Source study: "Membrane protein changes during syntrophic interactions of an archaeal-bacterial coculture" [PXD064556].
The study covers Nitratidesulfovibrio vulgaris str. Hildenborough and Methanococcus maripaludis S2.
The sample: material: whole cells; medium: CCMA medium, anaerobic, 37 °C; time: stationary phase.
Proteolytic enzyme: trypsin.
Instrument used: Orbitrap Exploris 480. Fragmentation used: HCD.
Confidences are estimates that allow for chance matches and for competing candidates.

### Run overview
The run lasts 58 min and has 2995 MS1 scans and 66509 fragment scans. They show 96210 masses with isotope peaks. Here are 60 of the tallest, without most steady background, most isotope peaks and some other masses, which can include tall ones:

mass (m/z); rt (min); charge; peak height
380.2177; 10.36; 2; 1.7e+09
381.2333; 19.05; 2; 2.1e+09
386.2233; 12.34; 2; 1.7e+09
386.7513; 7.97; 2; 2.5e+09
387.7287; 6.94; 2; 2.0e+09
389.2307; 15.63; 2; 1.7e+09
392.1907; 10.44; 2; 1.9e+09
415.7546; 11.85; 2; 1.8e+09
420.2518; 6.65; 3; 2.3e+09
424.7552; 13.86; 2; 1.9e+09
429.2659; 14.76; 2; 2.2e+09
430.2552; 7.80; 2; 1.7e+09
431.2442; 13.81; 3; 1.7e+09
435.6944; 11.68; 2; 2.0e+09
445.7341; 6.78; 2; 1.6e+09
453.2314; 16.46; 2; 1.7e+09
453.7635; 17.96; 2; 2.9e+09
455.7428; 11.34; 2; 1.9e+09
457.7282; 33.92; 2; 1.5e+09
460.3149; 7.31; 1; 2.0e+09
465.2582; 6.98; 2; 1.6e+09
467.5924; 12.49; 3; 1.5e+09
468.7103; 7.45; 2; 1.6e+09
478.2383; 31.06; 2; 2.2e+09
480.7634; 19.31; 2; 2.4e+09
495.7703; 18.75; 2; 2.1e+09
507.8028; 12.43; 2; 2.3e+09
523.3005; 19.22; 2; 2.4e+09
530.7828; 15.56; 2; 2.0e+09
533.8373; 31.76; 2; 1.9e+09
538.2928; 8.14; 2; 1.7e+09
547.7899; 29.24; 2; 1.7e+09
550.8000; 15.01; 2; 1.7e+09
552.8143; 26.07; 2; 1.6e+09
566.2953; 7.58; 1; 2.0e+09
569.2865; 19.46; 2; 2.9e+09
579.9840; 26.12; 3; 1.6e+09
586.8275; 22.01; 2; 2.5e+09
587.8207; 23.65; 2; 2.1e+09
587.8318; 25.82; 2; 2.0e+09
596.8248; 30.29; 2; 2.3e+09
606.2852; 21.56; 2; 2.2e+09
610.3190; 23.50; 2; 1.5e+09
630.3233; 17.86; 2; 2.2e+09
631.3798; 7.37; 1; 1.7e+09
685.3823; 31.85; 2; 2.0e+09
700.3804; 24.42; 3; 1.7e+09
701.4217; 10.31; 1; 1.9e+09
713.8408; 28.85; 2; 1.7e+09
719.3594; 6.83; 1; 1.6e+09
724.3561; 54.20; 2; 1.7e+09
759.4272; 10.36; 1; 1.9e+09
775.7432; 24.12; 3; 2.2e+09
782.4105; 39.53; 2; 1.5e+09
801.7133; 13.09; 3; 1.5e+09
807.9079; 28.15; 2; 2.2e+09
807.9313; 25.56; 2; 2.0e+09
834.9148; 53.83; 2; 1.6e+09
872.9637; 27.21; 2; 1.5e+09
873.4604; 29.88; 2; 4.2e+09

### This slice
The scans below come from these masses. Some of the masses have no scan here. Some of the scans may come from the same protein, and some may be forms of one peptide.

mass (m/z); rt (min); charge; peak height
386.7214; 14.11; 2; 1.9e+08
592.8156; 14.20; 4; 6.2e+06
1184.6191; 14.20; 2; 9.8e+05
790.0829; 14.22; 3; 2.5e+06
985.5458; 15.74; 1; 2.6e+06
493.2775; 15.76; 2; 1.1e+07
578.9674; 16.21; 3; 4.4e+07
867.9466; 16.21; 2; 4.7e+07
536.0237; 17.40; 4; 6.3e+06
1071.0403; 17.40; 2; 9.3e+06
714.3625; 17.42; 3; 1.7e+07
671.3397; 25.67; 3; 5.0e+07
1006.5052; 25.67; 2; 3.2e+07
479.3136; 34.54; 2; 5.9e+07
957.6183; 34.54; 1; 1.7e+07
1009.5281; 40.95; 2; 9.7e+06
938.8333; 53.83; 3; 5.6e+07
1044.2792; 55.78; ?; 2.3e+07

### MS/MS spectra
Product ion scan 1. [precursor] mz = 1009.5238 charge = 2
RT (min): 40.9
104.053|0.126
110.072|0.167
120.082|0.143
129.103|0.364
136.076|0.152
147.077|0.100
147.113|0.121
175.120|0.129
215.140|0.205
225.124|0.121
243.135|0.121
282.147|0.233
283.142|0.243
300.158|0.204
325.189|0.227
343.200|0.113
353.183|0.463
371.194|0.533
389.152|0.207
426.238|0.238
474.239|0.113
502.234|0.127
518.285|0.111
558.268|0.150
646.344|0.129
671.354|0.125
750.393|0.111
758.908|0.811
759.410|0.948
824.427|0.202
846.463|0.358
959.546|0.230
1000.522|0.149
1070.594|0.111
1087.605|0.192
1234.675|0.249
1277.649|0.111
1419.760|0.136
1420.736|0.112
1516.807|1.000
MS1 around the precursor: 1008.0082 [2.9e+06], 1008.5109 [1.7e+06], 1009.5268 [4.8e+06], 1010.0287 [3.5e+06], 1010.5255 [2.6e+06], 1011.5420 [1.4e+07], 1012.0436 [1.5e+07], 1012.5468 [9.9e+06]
Marked peaks: 147.11 y1 +K, 518.29 y4 +ELE, 646.34 y5 +Q, 846.46 y7 +SL, 959.55 y8 +L, 1087.61 y9 +Q, 1234.68 y10 +F, 1419.76 y12 +GQ, 1516.81 y13 +P, 758.91 y13^2+, 824.43 y14^2+ +M, 243.14 b2 +EI, 300.16 b3 +G, 371.19 b4 +A, 502.23 b5 +M, 129.10 y1-H2O, 750.39 y13-NH3^2+, 225.12 b2-H2O, 282.15 b3-H2O, 353.18 b4-H2O, 215.14 a2, 343.20 a4, 474.24 a5, 1000.52 precursor-H2O^2+, 283.14 int(PGQ), 558.27 int(PGQFQ), 671.35 int(PGQFQL), 104.05 Imm-M, 120.08 Imm-F, 759.41 y13^2+ iso1
Proposed sequence: EIGAMPGQFQLSLQELEK (near certain)
Protein: Delta-aminolevulinic acid dehydratase (hemB, Q72DS3, Nitratidesulfovibrio vulgaris)

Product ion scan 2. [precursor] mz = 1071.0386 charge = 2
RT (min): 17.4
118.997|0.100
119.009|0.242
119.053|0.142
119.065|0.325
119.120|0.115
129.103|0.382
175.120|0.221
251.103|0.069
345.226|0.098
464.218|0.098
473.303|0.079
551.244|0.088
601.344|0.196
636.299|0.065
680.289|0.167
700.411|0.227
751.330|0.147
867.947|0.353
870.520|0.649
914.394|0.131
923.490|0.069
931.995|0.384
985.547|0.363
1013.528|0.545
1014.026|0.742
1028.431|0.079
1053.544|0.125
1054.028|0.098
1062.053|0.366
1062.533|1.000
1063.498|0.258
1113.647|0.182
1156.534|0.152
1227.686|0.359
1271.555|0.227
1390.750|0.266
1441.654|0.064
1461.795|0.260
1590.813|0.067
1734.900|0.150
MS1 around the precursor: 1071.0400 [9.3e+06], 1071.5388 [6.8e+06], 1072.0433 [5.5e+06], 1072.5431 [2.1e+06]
Marked peaks: 175.12 y1 +R, 345.23 y3 +AV, 601.34 y5 +QQ, 700.41 y6 +V, 870.52 y8 +GI, 985.55 y9 +D, 1113.65 y10 +K, 1227.69 y11 +N, 1390.75 y12 +Y, 1461.80 y13 +A, 1734.90 y16 +GSE, 867.95 y16^2+, 932.00 y17^2+ +K, 1013.53 y18^2+ +Y, 464.22 b4, 551.24 b5 +S, 680.29 b6 +E, 751.33 b7 +A, 914.39 b8 +Y, 1028.43 b9 +N, 1156.53 b10 +K, 1271.56 b11 +D, 1441.65 b13 +GI, 923.49 y17-NH3^2+, 251.10 a2, 1062.53 precursor-NH3^2+, 1014.03 y18^2+ iso1
Proposed sequence: DYKGSEAYNKDGIVQQAVR (near certain)
Protein: Delta-aminolevulinic acid dehydratase (hemB, Q72DS3, Nitratidesulfovibrio vulgaris)

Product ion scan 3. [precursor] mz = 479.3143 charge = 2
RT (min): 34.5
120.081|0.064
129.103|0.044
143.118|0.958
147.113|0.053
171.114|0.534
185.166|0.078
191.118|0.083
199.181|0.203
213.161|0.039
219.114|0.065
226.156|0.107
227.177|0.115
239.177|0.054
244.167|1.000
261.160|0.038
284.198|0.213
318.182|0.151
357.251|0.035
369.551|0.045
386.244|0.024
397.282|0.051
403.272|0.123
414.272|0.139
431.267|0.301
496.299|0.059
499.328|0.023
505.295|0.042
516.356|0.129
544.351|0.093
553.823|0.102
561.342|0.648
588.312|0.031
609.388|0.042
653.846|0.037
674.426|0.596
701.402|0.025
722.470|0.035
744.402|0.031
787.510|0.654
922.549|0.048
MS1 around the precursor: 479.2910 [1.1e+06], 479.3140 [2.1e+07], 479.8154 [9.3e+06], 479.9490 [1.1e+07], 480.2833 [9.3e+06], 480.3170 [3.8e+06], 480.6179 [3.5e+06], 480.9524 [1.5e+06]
Marked peaks: 147.11 y1 +K, 244.17 y2 +P, 357.25 y3 +I, 414.27 y4 +G, 561.34 y5 +F, 674.43 y6 +L, 787.51 y7 +I, 171.11 b2 +AV, 284.20 b3 +I, 397.28 b4 +L, 544.35 b5 +F, 129.10 y1-H2O, 226.16 y2-H2O, 143.12 a2, 516.36 a5, 185.17 int(VI-CO), 199.18 int(IL-CO), 213.16 int(VI), 227.18 int(IL), 261.16 int(LF), 318.18 int(LFG), 431.27 int(ILFG), 120.08 Imm-F
Proposed sequence: AVILFGIPK (near certain)
Protein: Delta-aminolevulinic acid dehydratase (hemB, Q72DS3, Nitratidesulfovibrio vulgaris)
Further peaks fit a co-eluting peptide: AFLPSAELLHAIR, charge 3, m/z 479.95; its peaks: 219.11 b2, 496.30 y4, 609.39 y5, 722.47 y6, 922.55 y8

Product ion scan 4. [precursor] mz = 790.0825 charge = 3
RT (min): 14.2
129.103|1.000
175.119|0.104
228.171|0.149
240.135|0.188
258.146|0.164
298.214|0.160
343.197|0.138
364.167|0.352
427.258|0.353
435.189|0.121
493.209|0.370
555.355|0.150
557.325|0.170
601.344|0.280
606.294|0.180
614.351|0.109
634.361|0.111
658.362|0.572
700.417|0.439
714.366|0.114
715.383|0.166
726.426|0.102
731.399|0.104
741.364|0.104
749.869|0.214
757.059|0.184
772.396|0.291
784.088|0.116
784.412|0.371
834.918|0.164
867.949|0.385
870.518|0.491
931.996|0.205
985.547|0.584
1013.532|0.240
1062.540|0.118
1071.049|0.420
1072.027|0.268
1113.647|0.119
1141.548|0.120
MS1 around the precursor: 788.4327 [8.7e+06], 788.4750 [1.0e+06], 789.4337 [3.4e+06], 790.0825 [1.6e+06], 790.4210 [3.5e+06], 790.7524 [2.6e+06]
Compared with scan 2, this peptide measures about 227.16 Da heavier. Shared peaks include scan 2's y5, y6, y8, y9, y10, y16^2+, y17^2+ and y18^2+. Shifted by that mass: scan 2's b8 to 1141.55 (b10 here).
Marked peaks: 175.12 y1 +R, 601.34 y5, 700.42 y6 +V, 870.52 y8 +GI, 985.55 y9 +D, 1113.65 y10 +K, 557.33 y10^2+, 614.35 y11^2+ +N, 731.40 y13^2+ +AY, 867.95 y16^2+ +GSE, 932.00 y17^2+ +K, 1013.53 y18^2+ +Y, 1071.05 y19^2+ +D, 714.37 y19^3+, 757.06 y20^3+ +K, 228.17 b2 +VK, 343.20 b3 +D, 634.36 b5 +YK, 1141.55 b10, 749.87 b13^2+ +NKD, 834.92 b15^2+ +GI, 427.26 y8-NH3^2+, 1062.54 y19-NH3^2+, 741.36 b13-NH3^2+, 784.09 precursor-H2O^3+, 784.41 precursor-NH3^3+
Proposed sequence: VKDYKGSEAYNKDGIVQQAVR (near certain)
Protein: Delta-aminolevulinic acid dehydratase (hemB, Q72DS3, Nitratidesulfovibrio vulgaris)

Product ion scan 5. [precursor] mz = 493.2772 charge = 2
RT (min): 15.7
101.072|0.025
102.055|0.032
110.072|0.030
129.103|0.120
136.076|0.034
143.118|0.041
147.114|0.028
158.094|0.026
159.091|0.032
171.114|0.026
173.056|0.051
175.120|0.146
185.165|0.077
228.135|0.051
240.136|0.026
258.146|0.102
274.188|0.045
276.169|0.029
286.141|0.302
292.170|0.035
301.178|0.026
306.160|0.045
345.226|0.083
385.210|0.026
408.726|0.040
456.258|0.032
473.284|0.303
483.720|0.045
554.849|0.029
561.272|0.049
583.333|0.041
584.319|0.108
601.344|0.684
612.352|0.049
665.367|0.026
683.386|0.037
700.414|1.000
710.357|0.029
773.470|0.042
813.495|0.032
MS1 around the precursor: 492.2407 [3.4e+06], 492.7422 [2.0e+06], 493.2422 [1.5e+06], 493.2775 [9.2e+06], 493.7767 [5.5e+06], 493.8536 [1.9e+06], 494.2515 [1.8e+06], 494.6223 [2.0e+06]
Against scan 2, this peptide measures about 1155.52 Da lighter. The peaks in common include scan 2's y1, y3, y5 and y6.
Marked peaks: 175.12 y1 +R, 274.19 y2 +V, 345.23 y3 +A, 473.28 y4 +Q, 601.34 y5 +Q, 301.18 y5^2+, 700.41 y6 +V, 813.50 y7 +I, 173.06 b2 +DG, 286.14 b3 +I, 385.21 b4 +V, 158.09 y1-NH3, 456.26 y4-NH3, 584.32 y5-NH3, 683.39 y6-NH3, 258.15 a3, 143.12 int(GI-CO), 171.11 int(GI), 228.14 int(VQ), 101.07 Imm-Q
Proposed sequence: DGIVQQAVR (near certain)
Protein: Delta-aminolevulinic acid dehydratase (hemB, Q72DS3, Nitratidesulfovibrio vulgaris)

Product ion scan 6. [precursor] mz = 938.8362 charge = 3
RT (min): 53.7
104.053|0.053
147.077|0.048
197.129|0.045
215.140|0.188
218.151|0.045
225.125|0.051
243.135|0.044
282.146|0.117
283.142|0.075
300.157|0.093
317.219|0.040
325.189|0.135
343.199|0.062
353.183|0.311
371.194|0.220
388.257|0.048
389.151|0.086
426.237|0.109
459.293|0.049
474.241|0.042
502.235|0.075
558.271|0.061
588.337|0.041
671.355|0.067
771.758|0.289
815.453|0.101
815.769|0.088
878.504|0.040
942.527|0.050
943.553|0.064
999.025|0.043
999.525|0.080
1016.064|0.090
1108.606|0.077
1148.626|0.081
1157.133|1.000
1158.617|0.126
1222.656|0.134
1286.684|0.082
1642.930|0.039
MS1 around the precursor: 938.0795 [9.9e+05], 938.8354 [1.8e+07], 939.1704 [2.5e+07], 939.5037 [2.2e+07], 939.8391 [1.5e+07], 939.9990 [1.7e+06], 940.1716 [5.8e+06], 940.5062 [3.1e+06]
Against scan 1, the neutral mass is about 796.45 Da heavier. Shared peaks include scan 1's b2, b3, b4 and b5. Moved by the same mass, divided by the ion's charge: scan 1's y1 to 943.55 (y9 here), y13^2+ to 1157.13 (y21^2+ here), y14^2+ to 1222.66 (y22^2+ here).
Marked peaks: 218.15 y2 +AK, 317.22 y3 +V, 388.26 y4 +A, 459.29 y5 +A, 588.34 y6 +E, 943.55 y9 +KQV, 878.50 y16^2+, 942.53 y17^2+ +Q, 1016.06 y18^2+ +F, 1108.61 y20^2+ +GQ, 1157.13 y21^2+ +P, 1222.66 y22^2+ +M, 1286.68 y24^2+ +GA, 243.14 b2 +EI, 300.16 b3 +G, 371.19 b4 +A, 502.24 b5 +M, 1148.63 y21-NH3^2+, 225.13 b2-H2O, 282.15 b3-H2O, 353.18 b4-H2O, 215.14 a2, 343.20 a4, 474.24 a5, 283.14 int(PGQ), 558.27 int(PGQFQ), 671.36 int(PGQFQL), 104.05 Imm-M
Proposed sequence: EIGAMPGQFQLSLQELEKQVEAAVAK (near certain)
Protein: Delta-aminolevulinic acid dehydratase (hemB, Q72DS3, Nitratidesulfovibrio vulgaris)

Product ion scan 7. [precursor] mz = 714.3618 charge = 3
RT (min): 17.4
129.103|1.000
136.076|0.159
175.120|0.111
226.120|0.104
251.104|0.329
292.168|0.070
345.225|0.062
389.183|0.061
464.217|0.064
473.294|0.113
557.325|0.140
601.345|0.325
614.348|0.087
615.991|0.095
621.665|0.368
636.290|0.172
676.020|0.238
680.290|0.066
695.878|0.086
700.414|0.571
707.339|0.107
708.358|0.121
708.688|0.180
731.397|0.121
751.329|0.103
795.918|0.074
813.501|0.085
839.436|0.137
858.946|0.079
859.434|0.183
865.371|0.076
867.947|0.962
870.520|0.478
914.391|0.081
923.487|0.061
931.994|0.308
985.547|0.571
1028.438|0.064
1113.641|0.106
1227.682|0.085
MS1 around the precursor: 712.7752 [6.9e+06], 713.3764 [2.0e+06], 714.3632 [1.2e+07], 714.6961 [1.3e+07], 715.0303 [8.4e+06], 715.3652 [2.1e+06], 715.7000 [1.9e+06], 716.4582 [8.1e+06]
Same neutral mass as scan 2, in a different charge state and at about the same time. The peaks in common include scan 2's y5, y6, y8, y9, y10, y11, y16^2+ and y17^2+.
Marked peaks: 175.12 y1 +R, 345.23 y3 +AV, 601.35 y5 +QQ, 700.41 y6 +V, 813.50 y7 +I, 870.52 y8 +G, 985.55 y9 +D, 1113.64 y10 +K, 557.33 y10^2+, 1227.68 y11 +N, 614.35 y11^2+, 695.88 y12^2+ +Y, 731.40 y13^2+ +A, 795.92 y14^2+ +E, 839.44 y15^2+ +S, 867.95 y16^2+ +G, 931.99 y17^2+ +K, 621.67 y17^3+, 676.02 y18^3+ +Y, 464.22 b4, 680.29 b6 +SE, 751.33 b7 +A, 914.39 b8 +Y, 1028.44 b9 +N, 858.95 y16-H2O^2+, 859.43 y16-NH3^2+, 923.49 y17-NH3^2+, 389.18 b3-H2O, 251.10 a2, 708.36 precursor-H2O^3+, 708.69 precursor-NH3^3+, 292.17 int(YK), 136.08 Imm-Y
Proposed sequence: DYKGSEAYNKDGIVQQAVR (near certain)
Protein: Delta-aminolevulinic acid dehydratase (hemB, Q72DS3, Nitratidesulfovibrio vulgaris)

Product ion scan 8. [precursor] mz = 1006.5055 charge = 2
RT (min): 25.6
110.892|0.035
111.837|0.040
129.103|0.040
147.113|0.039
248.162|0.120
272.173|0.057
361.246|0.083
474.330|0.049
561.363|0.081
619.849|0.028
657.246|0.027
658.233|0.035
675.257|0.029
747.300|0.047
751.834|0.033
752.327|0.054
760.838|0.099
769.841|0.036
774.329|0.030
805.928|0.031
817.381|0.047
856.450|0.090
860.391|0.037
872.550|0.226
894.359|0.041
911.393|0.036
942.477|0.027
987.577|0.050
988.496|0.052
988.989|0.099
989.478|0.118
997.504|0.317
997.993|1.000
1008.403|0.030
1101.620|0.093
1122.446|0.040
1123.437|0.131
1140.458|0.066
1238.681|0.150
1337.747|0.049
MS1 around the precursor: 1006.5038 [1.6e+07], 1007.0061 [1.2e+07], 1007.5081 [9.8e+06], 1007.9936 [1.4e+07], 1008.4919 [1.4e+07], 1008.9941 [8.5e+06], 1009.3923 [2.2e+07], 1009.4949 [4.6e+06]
Marked peaks: 147.11 y1 +K, 248.16 y2 +T, 361.25 y3 +L, 474.33 y4 +L, 561.36 y5 +S, 872.55 y8 +PTL, 987.58 y9 +D, 1101.62 y10 +N, 1238.68 y11 +H, 619.85 y11^2+, 1337.75 y12 +V, 805.93 y15^2+ +SGE, 856.45 y16^2+ +T, 942.48 y18^2+ +GD, 675.26 b7, 774.33 b8 +V, 911.39 b9 +H, 1140.46 b11 +ND, 769.84 b15^2+, 129.10 y1-H2O, 657.25 b7-H2O, 658.23 b7-NH3, 894.36 b9-NH3, 1008.40 b10-NH3, 1122.45 b11-H2O, 1123.44 b11-NH3, 760.84 b15-H2O^2+, 817.38 b16-H2O^2+, 997.50 precursor-H2O^2+, 997.99 precursor-NH3^2+
Proposed sequence: QGDTSGEVHNDPTLSLLTK (near certain)
Protein: Delta-aminolevulinic acid dehydratase (hemB, Q72DS3, Nitratidesulfovibrio vulgaris)

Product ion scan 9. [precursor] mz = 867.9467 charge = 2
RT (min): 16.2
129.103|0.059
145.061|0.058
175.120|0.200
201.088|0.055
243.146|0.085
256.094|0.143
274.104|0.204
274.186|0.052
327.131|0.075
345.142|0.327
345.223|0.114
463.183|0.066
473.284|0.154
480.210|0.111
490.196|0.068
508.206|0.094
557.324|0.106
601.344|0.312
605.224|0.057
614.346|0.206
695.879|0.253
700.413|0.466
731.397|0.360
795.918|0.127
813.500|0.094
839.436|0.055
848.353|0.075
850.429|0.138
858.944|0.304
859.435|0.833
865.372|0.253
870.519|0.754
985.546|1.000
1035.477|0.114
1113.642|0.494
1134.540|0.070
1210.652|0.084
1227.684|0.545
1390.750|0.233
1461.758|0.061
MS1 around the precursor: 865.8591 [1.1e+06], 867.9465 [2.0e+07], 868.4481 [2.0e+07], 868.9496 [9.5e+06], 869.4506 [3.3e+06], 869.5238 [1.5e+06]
Compared with scan 2, the neutral mass is about 406.18 Da lighter. The peaks in common include that scan's y3, y5, y6, y8, y9, y10, y11 and y12. Shifted by that mass: that scan's b5 to 145.06 (b2 here), b6 to 274.10 (b3 here), b7 to 345.14 (b4 here), b8 to 508.21 (b5 here), b11 to 865.37 (b8 here).
Marked peaks: 175.12 y1 +R, 274.19 y2 +V, 345.22 y3 +A, 473.28 y4 +Q, 601.34 y5 +Q, 700.41 y6 +V, 813.50 y7 +I, 870.52 y8 +G, 985.55 y9 +D, 1113.64 y10 +K, 557.32 y10^2+, 1227.68 y11 +N, 614.35 y11^2+, 1390.75 y12 +Y, 695.88 y12^2+, 731.40 y13^2+ +A, 795.92 y14^2+ +E, 839.44 y15^2+ +S, 145.06 b2 +GS, 274.10 b3 +E, 345.14 b4 +A, 508.21 b5 +Y, 865.37 b8 +NKD, 1035.48 b10 +GI, 1134.54 b11 +V, 1210.65 y11-NH3, 256.09 b3-H2O, 327.13 b4-H2O, 490.20 b5-H2O, 605.22 b6-NH3, 848.35 b8-NH3, 480.21 a5, 858.94 precursor-H2O^2+, 859.44 precursor-NH3^2+, 201.09 int(EA), 243.15 int(NK)
Proposed sequence: GSEAYNKDGIVQQAVR (near certain)
Protein: Delta-aminolevulinic acid dehydratase (hemB, Q72DS3, Nitratidesulfovibrio vulgaris)

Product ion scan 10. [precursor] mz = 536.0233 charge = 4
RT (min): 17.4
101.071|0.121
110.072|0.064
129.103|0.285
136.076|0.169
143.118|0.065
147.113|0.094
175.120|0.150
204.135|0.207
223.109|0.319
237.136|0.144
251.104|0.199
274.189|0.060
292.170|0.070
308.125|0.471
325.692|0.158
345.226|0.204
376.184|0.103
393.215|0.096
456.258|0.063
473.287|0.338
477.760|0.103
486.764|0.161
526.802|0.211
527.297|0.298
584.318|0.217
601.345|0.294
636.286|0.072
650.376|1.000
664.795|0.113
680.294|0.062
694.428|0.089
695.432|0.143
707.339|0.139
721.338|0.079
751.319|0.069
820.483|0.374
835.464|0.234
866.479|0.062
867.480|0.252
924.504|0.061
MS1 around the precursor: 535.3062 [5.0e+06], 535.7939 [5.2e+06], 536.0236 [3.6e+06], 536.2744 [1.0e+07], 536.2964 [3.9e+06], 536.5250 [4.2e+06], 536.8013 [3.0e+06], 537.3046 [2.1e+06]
The same neutral mass as scan 7, in a different charge state and at about the same time. Shared peaks include that scan's b6, y1, y3 and y5.
Marked peaks: 175.12 y1 +R, 274.19 y2 +V, 345.23 y3 +A, 473.29 y4 +Q, 601.35 y5 +Q, 680.29 b6, 636.29 b11^2+, 664.80 b12^2+ +G, 721.34 b13^2+ +I, 456.26 y4-NH3, 584.32 y5-NH3, 251.10 a2, 101.07 Imm-Q, 136.08 Imm-Y
Proposed sequence: DYKGSEAYNKDGIVQQAVR (near certain)
Protein: Delta-aminolevulinic acid dehydratase (hemB, Q72DS3, Nitratidesulfovibrio vulgaris)

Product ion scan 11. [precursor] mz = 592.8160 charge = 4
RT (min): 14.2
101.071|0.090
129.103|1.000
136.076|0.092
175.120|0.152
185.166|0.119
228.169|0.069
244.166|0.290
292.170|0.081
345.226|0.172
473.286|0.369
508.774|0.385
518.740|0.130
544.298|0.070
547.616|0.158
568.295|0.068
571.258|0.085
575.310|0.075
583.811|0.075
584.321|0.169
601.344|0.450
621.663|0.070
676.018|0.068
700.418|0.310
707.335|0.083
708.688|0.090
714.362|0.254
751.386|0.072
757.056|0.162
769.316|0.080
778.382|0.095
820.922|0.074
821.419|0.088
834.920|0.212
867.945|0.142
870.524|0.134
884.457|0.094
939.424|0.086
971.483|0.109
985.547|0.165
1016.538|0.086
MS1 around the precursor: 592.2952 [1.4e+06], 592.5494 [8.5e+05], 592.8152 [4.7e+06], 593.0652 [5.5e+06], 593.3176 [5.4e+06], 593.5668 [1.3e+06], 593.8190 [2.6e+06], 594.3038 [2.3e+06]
Same neutral mass as scan 4, in a different charge state and at about the same time. Recurring here: scan 4's y1, y5, y6, y8, y9, y16^2+, y19^3+ and y20^3+.
Marked peaks: 175.12 y1 +R, 345.23 y3 +AV, 473.29 y4 +Q, 601.34 y5 +Q, 700.42 y6 +V, 870.52 y8 +GI, 985.55 y9 +D, 867.95 y16^2+, 621.66 y17^3+ +K, 676.02 y18^3+ +Y, 714.36 y19^3+ +D, 757.06 y20^3+ +K, 228.17 b2 +VK, 778.38 b14^2+, 834.92 b15^2+ +I, 884.46 b16^2+ +V, 584.32 y5-NH3, 101.07 Imm-Q, 136.08 Imm-Y
Proposed sequence: VKDYKGSEAYNKDGIVQQAVR (near certain)
Protein: Delta-aminolevulinic acid dehydratase (hemB, Q72DS3, Nitratidesulfovibrio vulgaris)

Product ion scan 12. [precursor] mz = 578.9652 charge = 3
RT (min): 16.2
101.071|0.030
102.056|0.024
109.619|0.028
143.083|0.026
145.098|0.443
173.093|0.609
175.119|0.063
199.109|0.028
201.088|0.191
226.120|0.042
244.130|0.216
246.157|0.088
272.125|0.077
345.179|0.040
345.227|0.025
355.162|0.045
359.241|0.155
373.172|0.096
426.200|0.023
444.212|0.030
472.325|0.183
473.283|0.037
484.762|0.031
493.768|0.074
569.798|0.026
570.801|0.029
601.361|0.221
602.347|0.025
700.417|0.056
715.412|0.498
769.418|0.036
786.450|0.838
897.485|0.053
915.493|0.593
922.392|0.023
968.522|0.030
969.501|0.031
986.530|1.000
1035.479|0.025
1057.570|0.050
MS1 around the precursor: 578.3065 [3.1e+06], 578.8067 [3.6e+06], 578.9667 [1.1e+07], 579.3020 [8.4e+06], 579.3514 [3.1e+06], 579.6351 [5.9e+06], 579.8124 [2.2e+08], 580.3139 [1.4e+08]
The same neutral mass as scan 9, at another charge and at about the same time. Shared peaks include that scan's b10, y1, y3, y4 and y6.
Marked peaks: 175.12 y1 +R, 345.23 y3 +AV, 473.28 y4 +Q, 700.42 y6 +VQ, 922.39 b9, 1035.48 b10 +I, 968.52 y9-NH3, 484.76 y9-NH3^2+, 101.07 Imm-Q, 102.06 Imm-E
Proposed sequence: GSEAYNKDGIVQQAVR (very likely)
Protein: Delta-aminolevulinic acid dehydratase (hemB, Q72DS3, Nitratidesulfovibrio vulgaris)
Further peaks fit a co-eluting peptide: TAAEANEIIAR, charge 2, m/z 579.81; its peaks: 173.09 b2, 244.13 b3, 246.16 y2, 359.24 y3, 373.17 b4, 444.21 b5, 472.33 y4, 715.41 y6, 786.45 y7, 915.49 y8, 986.53 y9, 1057.57 y10

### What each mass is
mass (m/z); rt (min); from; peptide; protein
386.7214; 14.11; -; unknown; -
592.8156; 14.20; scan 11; VKDYKGSEAYNKDGIVQQAVR; hemB
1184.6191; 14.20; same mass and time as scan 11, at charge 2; VKDYKGSEAYNKDGIVQQAVR; hemB
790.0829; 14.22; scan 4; VKDYKGSEAYNKDGIVQQAVR; hemB
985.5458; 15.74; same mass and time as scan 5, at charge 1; DGIVQQAVR; hemB
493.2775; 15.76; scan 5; DGIVQQAVR; hemB
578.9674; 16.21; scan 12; GSEAYNKDGIVQQAVR; hemB
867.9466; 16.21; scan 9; GSEAYNKDGIVQQAVR; hemB
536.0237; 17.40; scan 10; DYKGSEAYNKDGIVQQAVR; hemB
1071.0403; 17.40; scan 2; DYKGSEAYNKDGIVQQAVR; hemB
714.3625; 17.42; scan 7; DYKGSEAYNKDGIVQQAVR; hemB
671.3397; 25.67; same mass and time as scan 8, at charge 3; QGDTSGEVHNDPTLSLLTK; hemB
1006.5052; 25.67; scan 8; QGDTSGEVHNDPTLSLLTK; hemB
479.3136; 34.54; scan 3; AVILFGIPK; hemB
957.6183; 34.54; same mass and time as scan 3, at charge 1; AVILFGIPK; hemB
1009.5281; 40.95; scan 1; EIGAMPGQFQLSLQELEK; hemB
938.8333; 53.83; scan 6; EIGAMPGQFQLSLQELEKQVEAAVAK; hemB
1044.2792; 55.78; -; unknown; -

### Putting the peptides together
- Scans 1, 2, 3, 4, 5, 6, 7, 8, 9, 10, 11 and 12: 8 peptides of Delta-aminolevulinic acid dehydratase (hemB, Q72DS3, Nitratidesulfovibrio vulgaris). These scans cover residues 47-72, 76-105 and 136-154 of its 330 residues.